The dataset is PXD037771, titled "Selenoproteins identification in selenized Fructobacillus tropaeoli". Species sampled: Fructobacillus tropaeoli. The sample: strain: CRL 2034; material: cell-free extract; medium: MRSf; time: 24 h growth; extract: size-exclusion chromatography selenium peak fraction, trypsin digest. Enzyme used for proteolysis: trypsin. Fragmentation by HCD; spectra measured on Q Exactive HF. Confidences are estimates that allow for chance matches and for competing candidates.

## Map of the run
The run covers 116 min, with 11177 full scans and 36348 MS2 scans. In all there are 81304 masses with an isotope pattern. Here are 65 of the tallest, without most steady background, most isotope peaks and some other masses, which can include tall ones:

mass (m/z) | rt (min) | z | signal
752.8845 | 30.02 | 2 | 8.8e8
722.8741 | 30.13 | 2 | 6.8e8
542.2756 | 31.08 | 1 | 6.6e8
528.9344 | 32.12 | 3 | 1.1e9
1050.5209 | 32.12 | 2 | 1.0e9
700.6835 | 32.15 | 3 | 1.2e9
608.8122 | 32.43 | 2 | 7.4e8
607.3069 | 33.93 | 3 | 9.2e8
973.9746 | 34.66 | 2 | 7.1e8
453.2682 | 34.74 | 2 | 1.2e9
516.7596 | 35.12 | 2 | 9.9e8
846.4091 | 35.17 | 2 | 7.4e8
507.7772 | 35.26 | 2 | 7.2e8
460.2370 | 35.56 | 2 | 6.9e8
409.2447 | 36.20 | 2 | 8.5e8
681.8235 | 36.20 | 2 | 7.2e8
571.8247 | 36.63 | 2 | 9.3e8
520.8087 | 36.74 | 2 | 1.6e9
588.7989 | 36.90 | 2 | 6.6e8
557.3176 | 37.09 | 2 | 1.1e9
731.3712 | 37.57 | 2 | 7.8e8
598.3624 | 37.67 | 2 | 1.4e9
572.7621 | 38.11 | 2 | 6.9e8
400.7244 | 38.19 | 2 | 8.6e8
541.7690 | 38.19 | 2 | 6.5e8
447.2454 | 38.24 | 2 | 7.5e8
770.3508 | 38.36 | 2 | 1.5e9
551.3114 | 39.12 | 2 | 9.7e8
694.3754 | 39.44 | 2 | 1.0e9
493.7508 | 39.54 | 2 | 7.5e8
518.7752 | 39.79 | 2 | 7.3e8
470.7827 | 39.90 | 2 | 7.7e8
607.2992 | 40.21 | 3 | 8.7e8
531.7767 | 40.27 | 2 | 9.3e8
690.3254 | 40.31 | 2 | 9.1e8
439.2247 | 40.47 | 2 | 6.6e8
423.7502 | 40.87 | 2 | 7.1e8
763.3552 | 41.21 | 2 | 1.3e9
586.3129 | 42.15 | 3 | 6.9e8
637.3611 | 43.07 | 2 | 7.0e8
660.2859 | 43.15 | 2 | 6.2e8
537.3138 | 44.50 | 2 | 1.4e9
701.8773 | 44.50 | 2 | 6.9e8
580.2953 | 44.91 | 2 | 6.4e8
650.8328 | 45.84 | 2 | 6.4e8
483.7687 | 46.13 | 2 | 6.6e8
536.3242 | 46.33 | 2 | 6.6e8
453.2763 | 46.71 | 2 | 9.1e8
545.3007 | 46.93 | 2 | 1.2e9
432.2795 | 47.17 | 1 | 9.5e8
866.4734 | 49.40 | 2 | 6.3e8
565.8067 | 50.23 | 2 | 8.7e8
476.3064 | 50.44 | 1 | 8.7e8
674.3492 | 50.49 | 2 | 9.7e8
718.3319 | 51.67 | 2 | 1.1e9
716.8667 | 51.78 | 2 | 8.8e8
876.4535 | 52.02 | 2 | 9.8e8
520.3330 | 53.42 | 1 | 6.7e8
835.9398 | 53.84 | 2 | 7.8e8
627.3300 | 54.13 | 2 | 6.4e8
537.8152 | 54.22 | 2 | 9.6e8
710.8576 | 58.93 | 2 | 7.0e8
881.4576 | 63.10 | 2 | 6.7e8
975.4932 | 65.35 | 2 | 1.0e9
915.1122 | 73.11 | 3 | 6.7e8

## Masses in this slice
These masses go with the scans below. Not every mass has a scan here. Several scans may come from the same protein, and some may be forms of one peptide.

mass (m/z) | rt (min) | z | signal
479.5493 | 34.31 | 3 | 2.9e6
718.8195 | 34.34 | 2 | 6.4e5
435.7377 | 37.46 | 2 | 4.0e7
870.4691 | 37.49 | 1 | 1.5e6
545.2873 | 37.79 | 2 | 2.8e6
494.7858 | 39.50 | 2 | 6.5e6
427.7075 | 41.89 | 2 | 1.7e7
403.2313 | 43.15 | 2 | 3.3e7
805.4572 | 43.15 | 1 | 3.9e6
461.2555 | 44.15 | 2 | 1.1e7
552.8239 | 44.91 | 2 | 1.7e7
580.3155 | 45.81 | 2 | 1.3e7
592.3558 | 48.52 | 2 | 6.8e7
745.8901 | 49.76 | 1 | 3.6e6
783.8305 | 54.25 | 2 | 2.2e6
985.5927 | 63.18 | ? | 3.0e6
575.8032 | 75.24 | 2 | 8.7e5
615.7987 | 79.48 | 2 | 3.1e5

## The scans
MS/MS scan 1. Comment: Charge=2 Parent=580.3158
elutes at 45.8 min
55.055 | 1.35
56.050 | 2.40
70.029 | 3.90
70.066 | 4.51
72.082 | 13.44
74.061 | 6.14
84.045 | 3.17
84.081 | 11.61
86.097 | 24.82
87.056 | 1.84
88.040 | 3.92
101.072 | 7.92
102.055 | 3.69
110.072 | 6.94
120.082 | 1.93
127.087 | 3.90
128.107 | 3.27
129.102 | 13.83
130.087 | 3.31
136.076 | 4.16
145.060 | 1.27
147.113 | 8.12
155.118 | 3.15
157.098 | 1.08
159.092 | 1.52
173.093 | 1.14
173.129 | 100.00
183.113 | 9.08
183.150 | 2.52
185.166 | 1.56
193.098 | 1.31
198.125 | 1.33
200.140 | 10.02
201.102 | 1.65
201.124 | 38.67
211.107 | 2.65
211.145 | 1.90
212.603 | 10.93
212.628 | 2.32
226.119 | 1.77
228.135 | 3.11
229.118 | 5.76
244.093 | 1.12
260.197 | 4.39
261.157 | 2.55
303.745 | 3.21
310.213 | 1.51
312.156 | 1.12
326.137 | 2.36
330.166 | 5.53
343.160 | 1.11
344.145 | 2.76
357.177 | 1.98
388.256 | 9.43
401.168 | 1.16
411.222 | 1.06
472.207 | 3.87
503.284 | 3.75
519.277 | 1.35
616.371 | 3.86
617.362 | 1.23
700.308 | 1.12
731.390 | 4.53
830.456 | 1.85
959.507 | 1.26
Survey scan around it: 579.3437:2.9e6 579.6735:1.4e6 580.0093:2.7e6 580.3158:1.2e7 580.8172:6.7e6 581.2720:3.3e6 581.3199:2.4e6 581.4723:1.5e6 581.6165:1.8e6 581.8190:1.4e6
Rank 1: TVEVDLDGAIK (prob. 99%)
Source protein: Putative nucleoside-diphosphate-sugar epimerase (FTRO_0020370, A0A3F3H8P5)
Peak annotations:
- 173.129: a2
- 201.124: b2
- 86.097: imm(L/I)
- 129.102: y1-H2O
- 72.082: imm(V)
- 84.081: imm(K-NH3)
- 388.256: y4
- 183.113: b2-H2O
- 147.113: y1
- 74.061: a1
- 229.118: int VE
- 330.166: b3
- 731.390: y7
- 260.197: y2
- 88.040: imm(D)
- 616.371: y6
- 503.284: y5
- 102.055: imm(E)
- 130.087: y1-NH3
- 84.045: imm(E-H2O)
- 344.145: int EVD
- 211.107: int VE-H2O
- 326.137: int EVD-H2O
- 357.177: int LDGA
- 830.456: y8
- 959.507: y9
- 401.168: int DLDG
- 244.093: int DGA
- 312.156: b3-H2O
- 411.222: b4-H2O

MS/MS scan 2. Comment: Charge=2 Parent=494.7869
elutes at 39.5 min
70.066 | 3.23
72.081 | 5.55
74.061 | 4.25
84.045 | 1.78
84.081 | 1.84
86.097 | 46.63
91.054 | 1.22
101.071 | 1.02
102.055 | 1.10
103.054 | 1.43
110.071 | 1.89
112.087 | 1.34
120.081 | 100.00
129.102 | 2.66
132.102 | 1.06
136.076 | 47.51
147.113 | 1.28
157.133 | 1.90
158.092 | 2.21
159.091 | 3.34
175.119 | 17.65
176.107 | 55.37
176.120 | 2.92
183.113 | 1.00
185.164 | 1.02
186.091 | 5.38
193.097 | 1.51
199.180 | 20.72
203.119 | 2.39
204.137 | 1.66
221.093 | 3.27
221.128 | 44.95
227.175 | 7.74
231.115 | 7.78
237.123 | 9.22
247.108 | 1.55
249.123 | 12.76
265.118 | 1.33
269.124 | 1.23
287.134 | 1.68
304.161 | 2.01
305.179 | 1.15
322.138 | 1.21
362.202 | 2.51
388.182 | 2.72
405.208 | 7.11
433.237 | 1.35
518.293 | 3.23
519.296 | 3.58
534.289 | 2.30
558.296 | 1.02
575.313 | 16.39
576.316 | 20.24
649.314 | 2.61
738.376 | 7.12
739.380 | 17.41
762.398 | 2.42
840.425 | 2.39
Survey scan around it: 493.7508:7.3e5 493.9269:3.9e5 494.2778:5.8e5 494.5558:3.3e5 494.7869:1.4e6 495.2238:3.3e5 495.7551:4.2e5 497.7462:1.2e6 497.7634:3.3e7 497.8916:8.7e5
Rank 1: LLLDTAGTGK (prob. 95%)
Source protein: Putative nucleoside-diphosphate-sugar epimerase (FTRO_0020370, A0A3F3H8P5)
Peak annotations:
- 86.097: imm(L/I)
- 199.180: a2
- 227.175: b2
- 74.061: imm(T)
- 129.102: y1-H2O
- 649.314: y7
- 362.202: y4
- 762.398: y8
- 534.289: y6
- 84.081: imm(K-NH3)
- 204.137: y2
- 433.237: y5
- 147.113: y1
- 305.179: y3

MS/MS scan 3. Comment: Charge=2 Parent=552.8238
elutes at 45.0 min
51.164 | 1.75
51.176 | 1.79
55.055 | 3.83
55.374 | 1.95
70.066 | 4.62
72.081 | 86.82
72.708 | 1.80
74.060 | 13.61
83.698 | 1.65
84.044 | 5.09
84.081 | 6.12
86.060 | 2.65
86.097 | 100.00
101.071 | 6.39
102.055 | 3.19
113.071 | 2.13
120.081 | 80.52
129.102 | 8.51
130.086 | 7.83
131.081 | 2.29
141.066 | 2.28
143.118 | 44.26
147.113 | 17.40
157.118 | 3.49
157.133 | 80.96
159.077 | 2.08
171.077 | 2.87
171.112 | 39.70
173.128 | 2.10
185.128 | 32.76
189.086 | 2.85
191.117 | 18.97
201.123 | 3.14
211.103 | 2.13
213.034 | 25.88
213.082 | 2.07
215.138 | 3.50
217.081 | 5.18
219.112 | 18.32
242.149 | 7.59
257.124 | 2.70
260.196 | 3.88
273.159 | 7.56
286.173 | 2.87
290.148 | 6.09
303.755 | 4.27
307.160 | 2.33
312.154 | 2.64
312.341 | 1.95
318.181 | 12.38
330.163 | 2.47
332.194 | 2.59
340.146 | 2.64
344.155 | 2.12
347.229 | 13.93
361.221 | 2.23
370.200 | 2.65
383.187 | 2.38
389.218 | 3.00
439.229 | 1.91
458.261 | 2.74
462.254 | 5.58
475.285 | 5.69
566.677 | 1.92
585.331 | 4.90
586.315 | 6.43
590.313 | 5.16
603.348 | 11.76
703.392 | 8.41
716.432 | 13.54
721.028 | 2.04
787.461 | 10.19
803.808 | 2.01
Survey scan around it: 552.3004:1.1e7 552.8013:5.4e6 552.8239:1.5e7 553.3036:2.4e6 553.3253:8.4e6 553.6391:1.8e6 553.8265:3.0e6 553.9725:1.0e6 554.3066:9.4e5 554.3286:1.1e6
Rank 1: VAFAIQQSIK (prob. 99%)
Source protein: Alkaline shock protein (Asp23) family (YloU) (R53137_KAKDMLNK_00426, A0ABN9YMP0)
Peak annotations:
- 86.097: imm(L/I)
- 72.081: imm(V)
- 157.133: int AI-CO
- 120.081: imm(F)
- 143.118: a2
- 171.112: b2
- 185.128: int AI
- 191.117: int AF-CO
- 219.112: int AF
- 147.113: y1
- 347.229: y3
- 716.432: y6
- 318.181: b3
- 603.348: y5
- 787.461: y7
- 129.102: y1-H2O
- 130.086: y1-NH3
- 242.149: int IQ
- 586.315: y5-NH3
- 101.071: imm(Q)
- 84.081: imm(K-NH3)
- 290.148: int AFA
- 475.285: y4
- 84.044: imm(Q-NH3)
- 585.331: y5-H2O
- 260.196: y2
- 201.123: int SI
- 389.218: b4
- 458.261: y4-NH3
- 257.124: int QQ
- 332.194: int FAI
- 361.221: a4
- 344.155: int QQS
- 173.128: int SI-CO

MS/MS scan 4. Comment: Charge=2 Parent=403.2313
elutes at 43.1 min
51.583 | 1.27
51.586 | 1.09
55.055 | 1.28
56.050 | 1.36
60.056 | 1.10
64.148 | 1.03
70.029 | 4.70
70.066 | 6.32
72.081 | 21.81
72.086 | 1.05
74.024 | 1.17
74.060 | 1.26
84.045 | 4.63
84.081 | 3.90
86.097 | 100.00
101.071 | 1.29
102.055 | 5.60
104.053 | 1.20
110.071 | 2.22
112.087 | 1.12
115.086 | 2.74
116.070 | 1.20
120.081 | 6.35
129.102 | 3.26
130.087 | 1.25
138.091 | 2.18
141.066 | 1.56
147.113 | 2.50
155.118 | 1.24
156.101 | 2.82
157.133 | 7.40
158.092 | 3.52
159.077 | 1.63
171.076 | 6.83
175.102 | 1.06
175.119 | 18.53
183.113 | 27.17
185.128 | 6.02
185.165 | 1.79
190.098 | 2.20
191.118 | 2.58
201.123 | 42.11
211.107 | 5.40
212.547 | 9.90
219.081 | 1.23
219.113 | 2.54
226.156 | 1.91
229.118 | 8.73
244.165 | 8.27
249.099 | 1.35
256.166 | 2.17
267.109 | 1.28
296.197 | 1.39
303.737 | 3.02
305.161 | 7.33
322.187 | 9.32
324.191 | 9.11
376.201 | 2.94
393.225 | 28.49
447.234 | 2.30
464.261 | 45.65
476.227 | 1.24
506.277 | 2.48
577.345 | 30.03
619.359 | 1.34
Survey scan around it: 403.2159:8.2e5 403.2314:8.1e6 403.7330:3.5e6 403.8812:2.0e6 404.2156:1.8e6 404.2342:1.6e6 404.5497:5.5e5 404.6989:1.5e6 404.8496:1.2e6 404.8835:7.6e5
Rank 1: EVLAAFR (prob. 99%)
Source protein: Putative nucleoside-diphosphate-sugar epimerase (FTRO_0020370, A0A3F3H8P5)
Peak annotations:
- 86.097: imm(L/I)
- 464.261: y4
- 201.123: a2
- 577.345: y5
- 393.225: y3
- 72.081: imm(V)
- 175.119: y1
- 322.187: y2
- 324.191: b3-H2O
- 229.118: b2
- 157.133: int LA-CO
- 305.161: y2-NH3
- 120.081: imm(F)
- 185.128: int LA
- 102.055: a1
- 211.107: b2-H2O
- 84.045: imm(E-H2O)
- 158.092: y1-NH3
- 376.201: y3-NH3
- 191.118: int AF-CO
- 219.113: int AF
- 447.234: y4-NH3
- 256.166: int LAA
- 112.087: imm(R-NH3)

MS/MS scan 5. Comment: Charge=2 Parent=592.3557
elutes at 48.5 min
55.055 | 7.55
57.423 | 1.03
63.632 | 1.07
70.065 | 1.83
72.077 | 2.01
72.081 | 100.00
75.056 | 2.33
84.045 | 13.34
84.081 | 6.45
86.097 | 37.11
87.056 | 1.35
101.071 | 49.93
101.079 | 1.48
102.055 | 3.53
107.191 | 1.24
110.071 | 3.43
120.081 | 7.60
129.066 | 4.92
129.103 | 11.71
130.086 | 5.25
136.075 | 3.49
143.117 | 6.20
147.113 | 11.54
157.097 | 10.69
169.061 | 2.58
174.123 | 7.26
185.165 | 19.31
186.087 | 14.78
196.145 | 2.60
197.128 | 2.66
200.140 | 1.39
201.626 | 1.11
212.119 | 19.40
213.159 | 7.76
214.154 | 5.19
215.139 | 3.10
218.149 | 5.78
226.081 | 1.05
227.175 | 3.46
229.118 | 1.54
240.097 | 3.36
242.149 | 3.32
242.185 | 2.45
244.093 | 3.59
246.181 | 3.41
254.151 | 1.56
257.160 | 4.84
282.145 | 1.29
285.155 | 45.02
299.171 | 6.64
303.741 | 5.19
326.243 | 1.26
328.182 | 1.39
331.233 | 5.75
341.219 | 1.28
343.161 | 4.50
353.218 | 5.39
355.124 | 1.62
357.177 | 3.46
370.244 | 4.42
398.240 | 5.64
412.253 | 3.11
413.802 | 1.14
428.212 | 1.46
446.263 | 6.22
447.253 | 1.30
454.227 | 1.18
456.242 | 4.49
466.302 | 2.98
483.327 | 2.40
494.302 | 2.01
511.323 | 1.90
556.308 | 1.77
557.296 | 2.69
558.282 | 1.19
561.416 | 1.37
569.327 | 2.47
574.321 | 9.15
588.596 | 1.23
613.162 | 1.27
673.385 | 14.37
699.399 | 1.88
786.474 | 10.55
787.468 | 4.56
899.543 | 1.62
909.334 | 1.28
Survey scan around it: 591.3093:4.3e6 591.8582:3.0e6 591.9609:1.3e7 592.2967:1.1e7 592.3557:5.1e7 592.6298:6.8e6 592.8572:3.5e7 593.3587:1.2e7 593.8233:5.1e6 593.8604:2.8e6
Rank 1: VGQILVQDLAK (prob. 99%)
Source protein: Putative nucleoside-diphosphate-sugar epimerase (FTRO_0020370, A0A3F3H8P5)
Peak annotations:
- 72.081: imm(V)
- 101.071: imm(Q)
- 285.155: b3
- 86.097: imm(L/I)
- 185.165: int LV-CO
- 186.087: int GQ
- 673.385: y6
- 84.045: imm(Q-NH3)
- 129.103: a2
- 147.113: y1
- 157.097: b2
- 786.474: y7
- 574.321: y5
- 213.159: int LV
- 299.171: int GQI
- 84.081: imm(K-NH3)
- 446.263: y4
- 218.149: y2
- 331.233: y3
- 398.240: b4
- 130.086: y1-NH3
- 214.154: int QI-CO
- 257.160: a3
- 343.161: int VQD
- 456.242: int LVQD
- 370.244: a4
- 244.093: int QD
- 357.177: int QDL
- 227.175: int IL
- 242.149: int QI
- 412.253: int GQIL
- 557.296: y5-NH3
- 483.327: a5
- 494.302: b5-NH3
- 511.323: b5
- 556.308: y5-H2O
- 229.118: int DL
- 428.212: int QDLA
- 200.140: y2-H2O
- 341.219: int LVQ
- 326.243: int ILV

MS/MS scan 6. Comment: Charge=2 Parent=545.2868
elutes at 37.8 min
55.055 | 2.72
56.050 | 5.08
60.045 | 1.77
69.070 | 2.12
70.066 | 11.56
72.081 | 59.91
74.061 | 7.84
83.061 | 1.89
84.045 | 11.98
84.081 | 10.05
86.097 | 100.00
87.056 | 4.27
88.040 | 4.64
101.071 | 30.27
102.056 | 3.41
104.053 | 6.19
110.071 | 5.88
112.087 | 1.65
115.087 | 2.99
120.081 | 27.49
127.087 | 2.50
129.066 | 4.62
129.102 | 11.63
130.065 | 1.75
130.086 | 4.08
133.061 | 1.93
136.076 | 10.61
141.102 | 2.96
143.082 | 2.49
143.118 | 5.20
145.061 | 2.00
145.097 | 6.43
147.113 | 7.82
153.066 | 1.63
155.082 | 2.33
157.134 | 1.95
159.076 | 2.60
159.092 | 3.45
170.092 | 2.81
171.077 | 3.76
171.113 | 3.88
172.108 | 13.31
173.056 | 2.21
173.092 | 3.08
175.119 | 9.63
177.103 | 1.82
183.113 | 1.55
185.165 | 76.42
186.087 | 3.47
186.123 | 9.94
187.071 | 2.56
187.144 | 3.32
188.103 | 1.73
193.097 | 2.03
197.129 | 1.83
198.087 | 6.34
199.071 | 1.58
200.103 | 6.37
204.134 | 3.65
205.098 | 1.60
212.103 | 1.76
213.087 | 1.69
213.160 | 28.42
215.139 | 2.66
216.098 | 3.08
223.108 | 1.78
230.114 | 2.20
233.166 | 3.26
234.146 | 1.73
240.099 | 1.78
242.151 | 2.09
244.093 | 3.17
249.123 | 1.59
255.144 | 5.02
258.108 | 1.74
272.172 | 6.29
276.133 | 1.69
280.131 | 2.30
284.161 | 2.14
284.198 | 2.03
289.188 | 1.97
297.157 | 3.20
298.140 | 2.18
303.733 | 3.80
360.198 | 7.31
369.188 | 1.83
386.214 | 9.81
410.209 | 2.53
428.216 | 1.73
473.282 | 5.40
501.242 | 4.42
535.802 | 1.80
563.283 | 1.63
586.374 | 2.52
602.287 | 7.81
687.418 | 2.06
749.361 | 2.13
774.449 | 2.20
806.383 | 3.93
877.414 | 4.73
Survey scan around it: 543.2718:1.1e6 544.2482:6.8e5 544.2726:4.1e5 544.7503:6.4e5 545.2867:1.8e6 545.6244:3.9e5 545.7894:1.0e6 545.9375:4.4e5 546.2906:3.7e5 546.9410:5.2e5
Rank 1: LVAGFTDNPR (prob. 99%)
Source protein: EpsG family protein (R53137_KAKDMLNK_00116, A0ABN9YMW0)
Peak annotations:
- 86.097: imm(L/I)
- 185.165: a2
- 72.081: imm(V)
- 101.071: int AG-CO
- 213.160: b2
- 120.081: imm(F)
- 70.066: imm(P)
- 386.214: y3
- 175.119: y1
- 74.061: imm(T)
- 602.287: y5
- 272.172: y2
- 143.118: int VA-CO
- 255.144: y2-NH3
- 877.414: y8
- 88.040: imm(D)
- 129.066: int AG
- 501.242: y4
- 87.056: imm(N)
- 806.383: y7
- 171.113: int VA
- 749.361: y6
- 284.198: b3
- 369.188: y3-NH3
- 177.103: int GF-CO
- 212.103: int NP
- 276.133: int AGF
- 112.087: imm(R-NH3)
- 205.098: int GF
- 249.123: int FT

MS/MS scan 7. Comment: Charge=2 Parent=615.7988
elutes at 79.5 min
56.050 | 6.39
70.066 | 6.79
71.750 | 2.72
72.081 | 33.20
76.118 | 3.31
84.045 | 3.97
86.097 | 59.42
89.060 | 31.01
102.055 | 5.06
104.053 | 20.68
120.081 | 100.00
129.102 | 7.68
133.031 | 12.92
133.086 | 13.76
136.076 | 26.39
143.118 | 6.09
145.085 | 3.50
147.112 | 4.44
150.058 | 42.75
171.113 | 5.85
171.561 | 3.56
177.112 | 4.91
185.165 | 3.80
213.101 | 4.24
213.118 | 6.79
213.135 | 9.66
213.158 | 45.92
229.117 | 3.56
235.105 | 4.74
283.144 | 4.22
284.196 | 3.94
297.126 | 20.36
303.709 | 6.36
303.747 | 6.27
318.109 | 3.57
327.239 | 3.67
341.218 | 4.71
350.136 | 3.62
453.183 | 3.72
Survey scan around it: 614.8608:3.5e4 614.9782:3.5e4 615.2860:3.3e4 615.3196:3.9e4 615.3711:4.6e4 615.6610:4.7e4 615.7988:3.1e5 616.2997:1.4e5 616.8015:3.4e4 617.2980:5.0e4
Rank 1: VALGIMDAYFM (prob. 99%)
Source protein: Acetyl-coenzyme A carboxylase carboxyl transferase subunit beta (accD, A0A3F3HG16)
Peak annotations:
- 120.081: imm(F)
- 86.097: imm(L/I)
- 150.058: y1
- 72.081: imm(V)
- 136.076: imm(Y)
- 104.053: imm(M)
- 297.126: y2
- 143.118: a2
- 171.113: b2
- 235.105: int AY
- 341.218: b4
- 284.196: b3
- 350.136: int DAY
- 318.109: int MDA

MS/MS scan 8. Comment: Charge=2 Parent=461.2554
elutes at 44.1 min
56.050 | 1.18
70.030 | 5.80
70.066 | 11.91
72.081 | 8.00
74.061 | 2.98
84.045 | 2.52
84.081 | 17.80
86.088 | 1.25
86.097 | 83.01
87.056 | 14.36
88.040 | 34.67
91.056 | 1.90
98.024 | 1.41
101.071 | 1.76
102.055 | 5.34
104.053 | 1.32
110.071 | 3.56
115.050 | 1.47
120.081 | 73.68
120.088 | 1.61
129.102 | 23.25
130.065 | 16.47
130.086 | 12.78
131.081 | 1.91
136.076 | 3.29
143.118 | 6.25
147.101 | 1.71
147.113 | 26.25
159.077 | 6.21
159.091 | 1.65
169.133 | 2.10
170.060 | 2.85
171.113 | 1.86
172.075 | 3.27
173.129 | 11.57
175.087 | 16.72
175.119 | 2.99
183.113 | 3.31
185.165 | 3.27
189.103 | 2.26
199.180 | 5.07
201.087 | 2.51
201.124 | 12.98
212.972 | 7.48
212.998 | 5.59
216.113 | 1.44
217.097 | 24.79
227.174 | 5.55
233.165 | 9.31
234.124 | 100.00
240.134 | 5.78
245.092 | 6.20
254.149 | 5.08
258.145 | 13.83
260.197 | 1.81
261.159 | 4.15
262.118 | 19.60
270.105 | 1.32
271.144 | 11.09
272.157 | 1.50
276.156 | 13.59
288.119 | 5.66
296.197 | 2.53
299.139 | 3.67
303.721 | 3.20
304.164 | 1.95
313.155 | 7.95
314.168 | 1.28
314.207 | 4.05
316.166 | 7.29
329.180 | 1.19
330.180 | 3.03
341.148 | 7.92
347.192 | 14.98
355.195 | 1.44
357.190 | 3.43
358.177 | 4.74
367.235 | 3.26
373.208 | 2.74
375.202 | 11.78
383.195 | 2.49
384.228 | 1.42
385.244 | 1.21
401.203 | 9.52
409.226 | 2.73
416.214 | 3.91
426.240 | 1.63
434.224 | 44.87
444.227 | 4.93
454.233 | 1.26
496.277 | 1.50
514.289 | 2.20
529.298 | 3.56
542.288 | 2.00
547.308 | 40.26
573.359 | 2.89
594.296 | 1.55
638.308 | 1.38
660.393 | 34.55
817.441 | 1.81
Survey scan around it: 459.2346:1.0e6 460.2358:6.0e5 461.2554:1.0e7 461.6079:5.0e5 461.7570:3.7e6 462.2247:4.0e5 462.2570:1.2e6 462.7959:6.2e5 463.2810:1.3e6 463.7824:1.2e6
Rank 1: NFLLSAEK (prob. 99%)
Source protein: Alkaline shock protein (Asp23) family (YloU) (R53137_KAKDMLNK_00426, A0ABN9YMP0)
Peak annotations:
- 234.124: a2
- 86.097: imm(L/I)
- 120.081: imm(F)
- 434.224: y4
- 547.308: y5
- 660.393: y6
- 147.113: y1
- 129.102: y1-H2O
- 262.118: b2
- 84.081: imm(K-NH3)
- 347.192: y3
- 87.056: a1
- 258.145: y2-H2O
- 276.156: y2
- 201.124: int LS
- 130.086: y1-NH3
- 375.202: b3
- 173.129: int LS-CO
- 401.203: int LSAE
- 233.165: int FL-CO
- 159.077: int SA
- 245.092: b2-NH3
- 288.119: int SAE
- 227.174: int LL
- 102.055: imm(E)
- 199.180: int LL-CO
- 358.177: b3-NH3
- 261.159: int FL
- 314.207: int LLS
- 416.214: y4-H2O
- 529.298: y5-H2O
- 357.190: b3-H2O
- 183.113: int LS-H2O
- 296.197: int LLS-H2O
- 84.045: imm(E-H2O)
- 201.087: int AE
- 131.081: int SA-CO
- 385.244: int LLSA
- 329.180: y3-H2O

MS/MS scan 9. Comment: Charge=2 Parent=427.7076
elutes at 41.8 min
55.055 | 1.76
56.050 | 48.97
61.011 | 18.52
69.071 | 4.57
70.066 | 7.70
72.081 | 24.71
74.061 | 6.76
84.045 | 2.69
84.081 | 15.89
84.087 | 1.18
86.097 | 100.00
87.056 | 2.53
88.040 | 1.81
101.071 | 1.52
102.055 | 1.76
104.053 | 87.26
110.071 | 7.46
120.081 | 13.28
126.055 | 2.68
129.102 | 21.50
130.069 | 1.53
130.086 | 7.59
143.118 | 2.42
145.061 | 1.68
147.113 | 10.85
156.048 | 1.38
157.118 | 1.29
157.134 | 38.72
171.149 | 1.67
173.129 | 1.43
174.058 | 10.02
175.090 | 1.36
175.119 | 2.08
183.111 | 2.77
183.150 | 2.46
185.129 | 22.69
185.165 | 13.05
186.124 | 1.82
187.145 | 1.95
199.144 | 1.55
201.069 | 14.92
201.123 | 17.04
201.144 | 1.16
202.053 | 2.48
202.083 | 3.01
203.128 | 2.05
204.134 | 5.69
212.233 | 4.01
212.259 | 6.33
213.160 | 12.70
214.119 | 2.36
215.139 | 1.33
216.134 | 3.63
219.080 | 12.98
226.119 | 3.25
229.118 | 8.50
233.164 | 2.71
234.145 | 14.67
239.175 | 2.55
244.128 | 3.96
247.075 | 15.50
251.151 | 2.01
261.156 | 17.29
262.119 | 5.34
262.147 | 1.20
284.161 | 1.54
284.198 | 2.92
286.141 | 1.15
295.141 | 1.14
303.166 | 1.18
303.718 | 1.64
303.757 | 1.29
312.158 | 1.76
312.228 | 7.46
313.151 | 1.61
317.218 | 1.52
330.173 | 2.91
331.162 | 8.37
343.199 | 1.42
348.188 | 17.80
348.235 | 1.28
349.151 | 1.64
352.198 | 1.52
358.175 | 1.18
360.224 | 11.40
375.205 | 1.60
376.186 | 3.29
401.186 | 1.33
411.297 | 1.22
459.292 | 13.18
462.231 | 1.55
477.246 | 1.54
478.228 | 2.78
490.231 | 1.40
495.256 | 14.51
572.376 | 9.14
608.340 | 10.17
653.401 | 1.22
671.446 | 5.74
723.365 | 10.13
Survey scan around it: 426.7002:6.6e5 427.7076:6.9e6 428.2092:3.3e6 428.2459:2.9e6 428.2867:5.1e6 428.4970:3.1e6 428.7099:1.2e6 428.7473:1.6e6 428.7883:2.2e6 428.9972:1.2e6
Rank 1: MDLFNSK (prob. 99%)
Source protein: Acetyl-coenzyme A carboxylase carboxyl transferase subunit beta (accD, A0A3F3HG16)
Peak annotations:
- 86.097: imm(L/I)
- 104.053: imm(M)
- 129.102: y1-H2O
- 348.188: y3
- 201.123: int DL-CO
- 84.081: imm(K-NH3)
- 247.075: b2
- 234.145: y2
- 495.256: y4
- 120.081: imm(F)
- 219.080: a2
- 147.113: y1
- 608.340: y5
- 723.365: y6
- 229.118: int DL
- 331.162: y3-NH3
- 130.086: y1-NH3
- 262.119: int FN
- 216.134: y2-H2O
- 376.186: int DLF
- 202.083: int NS
- 330.173: y3-H2O
- 478.228: y4-NH3
- 87.056: imm(N)
- 88.040: imm(D)
- 349.151: int FNS
- 375.205: int LFN
- 462.231: int LFNS
- 477.246: y4-H2O
- 490.231: int DLFN
Apparently also in the isolation window: ALVIVVNK (2+, m/z 428.29): b2 185.129, y2 261.156, b3 284.198, y3 360.224, y4 459.292, y5 572.376, y6 671.446

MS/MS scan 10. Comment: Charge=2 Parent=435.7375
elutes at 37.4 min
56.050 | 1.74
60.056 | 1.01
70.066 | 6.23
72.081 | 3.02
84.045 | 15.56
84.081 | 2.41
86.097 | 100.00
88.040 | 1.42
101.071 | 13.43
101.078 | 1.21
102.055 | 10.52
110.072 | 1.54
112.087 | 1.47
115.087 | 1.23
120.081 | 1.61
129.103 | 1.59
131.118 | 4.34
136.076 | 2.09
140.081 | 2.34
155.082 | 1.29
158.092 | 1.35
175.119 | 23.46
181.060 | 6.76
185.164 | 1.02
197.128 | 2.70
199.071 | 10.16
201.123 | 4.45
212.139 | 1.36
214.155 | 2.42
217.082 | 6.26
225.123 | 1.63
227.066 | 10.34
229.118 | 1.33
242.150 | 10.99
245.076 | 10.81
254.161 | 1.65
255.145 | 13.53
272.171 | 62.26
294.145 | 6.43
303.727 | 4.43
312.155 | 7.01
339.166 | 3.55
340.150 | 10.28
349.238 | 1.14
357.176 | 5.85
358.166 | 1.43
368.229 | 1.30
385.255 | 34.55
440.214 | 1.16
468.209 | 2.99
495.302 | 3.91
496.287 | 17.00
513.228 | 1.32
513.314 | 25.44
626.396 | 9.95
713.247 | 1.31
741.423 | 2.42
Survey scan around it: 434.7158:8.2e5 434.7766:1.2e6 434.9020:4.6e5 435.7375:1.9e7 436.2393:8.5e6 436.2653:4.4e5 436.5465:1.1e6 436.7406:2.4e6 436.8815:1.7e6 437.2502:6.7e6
Rank 1: EDLQIPR (prob. 99%)
Source protein: Putative nucleoside-diphosphate-sugar epimerase (FTRO_0020370, A0A3F3H8P5)
Peak annotations:
- 86.097: imm(L/I)
- 272.171: y2
- 385.255: y3
- 513.314: y4
- 175.119: y1
- 496.287: y4-NH3
- 84.045: imm(E-H2O)
- 255.145: y2-NH3
- 101.071: imm(Q)
- 242.150: int LQ
- 245.076: b2
- 102.055: a1
- 227.066: b2-H2O
- 340.150: b3-H2O
- 626.396: y5
- 217.082: a2
- 70.066: imm(P)
- 357.176: int DLQ
- 201.123: int DL-CO
- 495.302: y4-H2O
- 468.209: b4-H2O
- 214.155: int LQ-CO
- 741.423: y6
- 254.161: y2-H2O
- 112.087: imm(R-NH3)
- 88.040: imm(D)
- 158.092: y1-NH3
- 229.118: int DL
- 368.229: y3-NH3

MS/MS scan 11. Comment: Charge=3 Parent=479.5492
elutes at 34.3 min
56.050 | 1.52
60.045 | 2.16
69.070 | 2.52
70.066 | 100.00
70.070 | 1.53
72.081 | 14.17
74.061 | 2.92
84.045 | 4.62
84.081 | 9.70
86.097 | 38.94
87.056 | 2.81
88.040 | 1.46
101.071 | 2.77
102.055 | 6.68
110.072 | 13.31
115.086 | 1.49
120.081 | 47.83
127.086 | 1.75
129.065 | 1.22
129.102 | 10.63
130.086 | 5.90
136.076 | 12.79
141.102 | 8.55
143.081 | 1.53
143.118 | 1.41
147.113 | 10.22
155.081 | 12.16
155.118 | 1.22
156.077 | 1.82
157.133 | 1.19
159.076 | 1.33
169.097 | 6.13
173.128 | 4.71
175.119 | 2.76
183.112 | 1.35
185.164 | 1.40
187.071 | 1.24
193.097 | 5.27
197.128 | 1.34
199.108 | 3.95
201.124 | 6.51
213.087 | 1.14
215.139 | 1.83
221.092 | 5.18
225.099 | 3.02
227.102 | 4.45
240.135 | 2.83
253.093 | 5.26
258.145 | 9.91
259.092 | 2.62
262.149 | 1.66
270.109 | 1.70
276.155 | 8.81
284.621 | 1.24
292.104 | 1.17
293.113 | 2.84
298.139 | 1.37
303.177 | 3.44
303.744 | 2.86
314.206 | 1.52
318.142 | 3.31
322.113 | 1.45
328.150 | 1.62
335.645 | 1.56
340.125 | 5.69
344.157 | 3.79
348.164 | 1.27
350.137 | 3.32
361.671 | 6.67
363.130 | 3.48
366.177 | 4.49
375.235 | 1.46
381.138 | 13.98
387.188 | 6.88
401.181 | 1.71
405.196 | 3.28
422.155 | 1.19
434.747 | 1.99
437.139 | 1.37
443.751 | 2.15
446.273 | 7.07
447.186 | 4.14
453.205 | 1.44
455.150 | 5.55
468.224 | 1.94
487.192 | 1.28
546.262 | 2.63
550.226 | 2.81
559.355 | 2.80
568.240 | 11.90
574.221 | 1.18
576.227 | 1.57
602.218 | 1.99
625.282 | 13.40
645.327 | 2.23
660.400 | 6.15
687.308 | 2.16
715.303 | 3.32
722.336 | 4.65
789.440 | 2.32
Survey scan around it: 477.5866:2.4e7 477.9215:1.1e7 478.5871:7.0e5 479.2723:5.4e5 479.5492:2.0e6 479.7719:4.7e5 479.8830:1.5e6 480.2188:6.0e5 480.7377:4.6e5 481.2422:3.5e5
Rank 1: IDHSDFPGYEEK (prob. 99%)
Source protein: Acetyl-coenzyme A carboxylase carboxyl transferase subunit beta (accD, A0A3F3HG16)
Peak annotations:
- 70.066: imm(P)
- 120.081: imm(F)
- 86.097: imm(L/I)
- 625.282: y5
- 110.072: imm(H)
- 136.076: imm(Y)
- 155.081: int PG
- 568.240: b5
- 129.102: y1-H2O
- 147.113: y1
- 258.145: y2-H2O
- 84.081: imm(K-NH3)
- 276.155: y2
- 387.188: y3-H2O
- 102.055: imm(E)
- 361.671: y6++
- 201.124: a2
- 130.086: y1-NH3
- 340.125: int DHS
- 455.150: int DHSD
- 193.097: int GY-CO
- 253.093: int DH
- 221.092: int GY
- 722.336: y6
- 84.045: imm(E-H2O)
- 366.177: b3
- 447.186: int SDFP
- 350.137: int SDF
- 715.303: b6
- 318.142: int PGY
- 405.196: y3
- 225.099: int HS
- 74.061: y1++
- 293.113: int YE
- 550.226: b5-H2O
- 259.092: int EE
- 60.045: imm(S)
- 687.308: a6
- 127.086: int PG-CO
- 576.227: int PGYEE
- 88.040: imm(D)
- 322.113: int DHS-H2O
- 453.205: b4
- 487.192: int HSDF
- 348.164: b3-H2O
- 284.621: b5++
- 422.155: int YEE

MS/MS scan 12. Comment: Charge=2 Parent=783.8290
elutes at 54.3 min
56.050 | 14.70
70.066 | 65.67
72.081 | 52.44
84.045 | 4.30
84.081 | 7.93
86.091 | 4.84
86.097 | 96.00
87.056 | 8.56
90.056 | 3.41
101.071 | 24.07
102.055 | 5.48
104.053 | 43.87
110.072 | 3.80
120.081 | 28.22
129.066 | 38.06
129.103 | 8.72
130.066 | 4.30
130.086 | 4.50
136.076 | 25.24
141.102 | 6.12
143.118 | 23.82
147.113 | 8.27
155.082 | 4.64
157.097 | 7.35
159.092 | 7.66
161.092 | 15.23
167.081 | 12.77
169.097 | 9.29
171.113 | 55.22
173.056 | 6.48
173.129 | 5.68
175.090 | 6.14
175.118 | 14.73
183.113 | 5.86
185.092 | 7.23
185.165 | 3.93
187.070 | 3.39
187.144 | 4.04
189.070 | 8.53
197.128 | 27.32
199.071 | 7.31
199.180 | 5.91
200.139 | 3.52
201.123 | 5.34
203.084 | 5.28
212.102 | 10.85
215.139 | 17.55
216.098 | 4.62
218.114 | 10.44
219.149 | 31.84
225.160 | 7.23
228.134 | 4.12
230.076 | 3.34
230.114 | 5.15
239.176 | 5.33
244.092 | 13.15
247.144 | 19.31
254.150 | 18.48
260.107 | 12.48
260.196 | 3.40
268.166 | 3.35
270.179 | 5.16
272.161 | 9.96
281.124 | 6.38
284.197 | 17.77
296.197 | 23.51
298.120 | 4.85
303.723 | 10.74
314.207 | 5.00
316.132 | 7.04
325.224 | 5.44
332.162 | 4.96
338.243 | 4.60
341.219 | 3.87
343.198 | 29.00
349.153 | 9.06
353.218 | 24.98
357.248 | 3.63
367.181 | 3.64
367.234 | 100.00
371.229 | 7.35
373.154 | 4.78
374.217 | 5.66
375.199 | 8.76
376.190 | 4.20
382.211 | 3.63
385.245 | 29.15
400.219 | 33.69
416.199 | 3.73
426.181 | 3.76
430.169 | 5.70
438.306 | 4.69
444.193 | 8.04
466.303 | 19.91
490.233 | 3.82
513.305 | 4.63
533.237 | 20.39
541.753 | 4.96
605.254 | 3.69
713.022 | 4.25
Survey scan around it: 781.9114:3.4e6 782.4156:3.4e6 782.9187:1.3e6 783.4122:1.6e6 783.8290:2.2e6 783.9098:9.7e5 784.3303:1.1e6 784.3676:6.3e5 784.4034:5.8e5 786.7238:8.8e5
Rank 1: not identified

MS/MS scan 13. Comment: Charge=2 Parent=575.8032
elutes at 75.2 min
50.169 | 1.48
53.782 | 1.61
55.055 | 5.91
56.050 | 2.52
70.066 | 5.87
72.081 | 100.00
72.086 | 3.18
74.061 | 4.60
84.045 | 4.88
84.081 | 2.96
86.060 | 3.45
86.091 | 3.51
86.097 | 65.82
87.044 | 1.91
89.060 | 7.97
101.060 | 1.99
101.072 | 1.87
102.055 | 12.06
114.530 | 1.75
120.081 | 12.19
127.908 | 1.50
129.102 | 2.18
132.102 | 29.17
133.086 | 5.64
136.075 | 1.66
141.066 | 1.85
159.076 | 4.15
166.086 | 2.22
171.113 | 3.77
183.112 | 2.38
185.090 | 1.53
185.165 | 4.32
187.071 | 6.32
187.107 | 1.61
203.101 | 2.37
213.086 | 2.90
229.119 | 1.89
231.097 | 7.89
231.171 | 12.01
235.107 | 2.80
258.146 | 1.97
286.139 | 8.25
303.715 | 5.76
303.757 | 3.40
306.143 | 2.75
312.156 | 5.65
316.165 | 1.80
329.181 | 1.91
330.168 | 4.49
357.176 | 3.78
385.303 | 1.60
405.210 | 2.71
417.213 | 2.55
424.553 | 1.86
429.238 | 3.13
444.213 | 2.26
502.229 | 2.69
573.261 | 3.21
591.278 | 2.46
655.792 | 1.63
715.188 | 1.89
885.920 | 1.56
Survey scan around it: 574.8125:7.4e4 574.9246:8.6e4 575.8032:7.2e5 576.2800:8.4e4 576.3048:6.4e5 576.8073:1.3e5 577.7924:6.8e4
Rank 1: ADVASFVTEVL (prob. 99%)
Source protein: Putative nucleoside-diphosphate-sugar epimerase (FTRO_0020370, A0A3F3H8P5)
Peak annotations:
- 72.081: imm(V)
- 86.097: imm(L/I)
- 132.102: y1
- 120.081: imm(F)
- 102.055: imm(E)
- 231.171: y2
- 286.139: b3
- 231.097: int TE
- 187.071: b2
- 312.156: int VTE-H2O
- 84.045: imm(E-H2O)
- 74.061: imm(T)
- 330.168: int VTE
- 159.076: a2
- 357.176: b4
- 171.113: int VA
- 573.261: b6-H2O
- 213.086: int TE-H2O
- 235.107: int SF
- 306.143: int ASF
- 405.210: int VASF
- 591.278: b6
- 203.101: int TE-CO
- 444.213: b5
- 258.146: a3
- 329.181: a4
- 229.119: int EV

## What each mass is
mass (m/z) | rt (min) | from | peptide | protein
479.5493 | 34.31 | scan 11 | IDHSDFPGYEEK | accD
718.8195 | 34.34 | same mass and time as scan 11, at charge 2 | IDHSDFPGYEEK | accD
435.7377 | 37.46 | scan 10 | EDLQIPR | Putative nucleoside-diphosphate-sugar epimerase (A0A3F3H8P5)
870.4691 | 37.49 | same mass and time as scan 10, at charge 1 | EDLQIPR | Putative nucleoside-diphosphate-sugar epimerase (A0A3F3H8P5)
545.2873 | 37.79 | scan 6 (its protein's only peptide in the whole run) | LVAGFTDNPR | EpsG family protein (A0ABN9YMW0) (rests on one peptide)
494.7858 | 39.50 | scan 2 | LLLDTAGTGK | Putative nucleoside-diphosphate-sugar epimerase (A0A3F3H8P5)
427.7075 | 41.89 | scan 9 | MDLFNSK | accD
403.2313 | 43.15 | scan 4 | EVLAAFR | Putative nucleoside-diphosphate-sugar epimerase (A0A3F3H8P5)
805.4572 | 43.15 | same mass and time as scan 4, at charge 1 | EVLAAFR | Putative nucleoside-diphosphate-sugar epimerase (A0A3F3H8P5)
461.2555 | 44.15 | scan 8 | NFLLSAEK | Alkaline shock protein (Asp23) family (YloU) (A0ABN9YMP0)
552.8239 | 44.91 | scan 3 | VAFAIQQSIK | Alkaline shock protein (Asp23) family (YloU) (A0ABN9YMP0)
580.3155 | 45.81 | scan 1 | TVEVDLDGAIK | Putative nucleoside-diphosphate-sugar epimerase (A0A3F3H8P5)
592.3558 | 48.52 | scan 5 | VGQILVQDLAK | Putative nucleoside-diphosphate-sugar epimerase (A0A3F3H8P5)
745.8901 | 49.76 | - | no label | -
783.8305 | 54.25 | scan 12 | no label | -
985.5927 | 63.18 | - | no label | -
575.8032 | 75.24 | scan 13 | ADVASFVTEVL | Putative nucleoside-diphosphate-sugar epimerase (A0A3F3H8P5)
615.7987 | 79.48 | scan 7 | VALGIMDAYFM | accD

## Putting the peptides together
- Scans 1, 2, 4, 5, 10 and 13: 6 peptides of Putative nucleoside-diphosphate-sugar epimerase (FTRO_0020370, A0A3F3H8P5). These scans cover residues 13-23, 27-33, 88-98, 158-167 and 179-196 of its 220 residues.
- Scans 3 and 8: 2 peptides of Alkaline shock protein (Asp23) family (YloU) (R53137_KAKDMLNK_00426, A0ABN9YMP0). These scans cover residues 11-18 and 95-104 of its 149 residues.
- Scans 7, 9 and 11: 3 peptides of Acetyl-coenzyme A carboxylase carboxyl transferase subunit beta (accD, A0A3F3HG16). These scans cover residues 1-7, 81-92 and 118-128 of its 280 residues.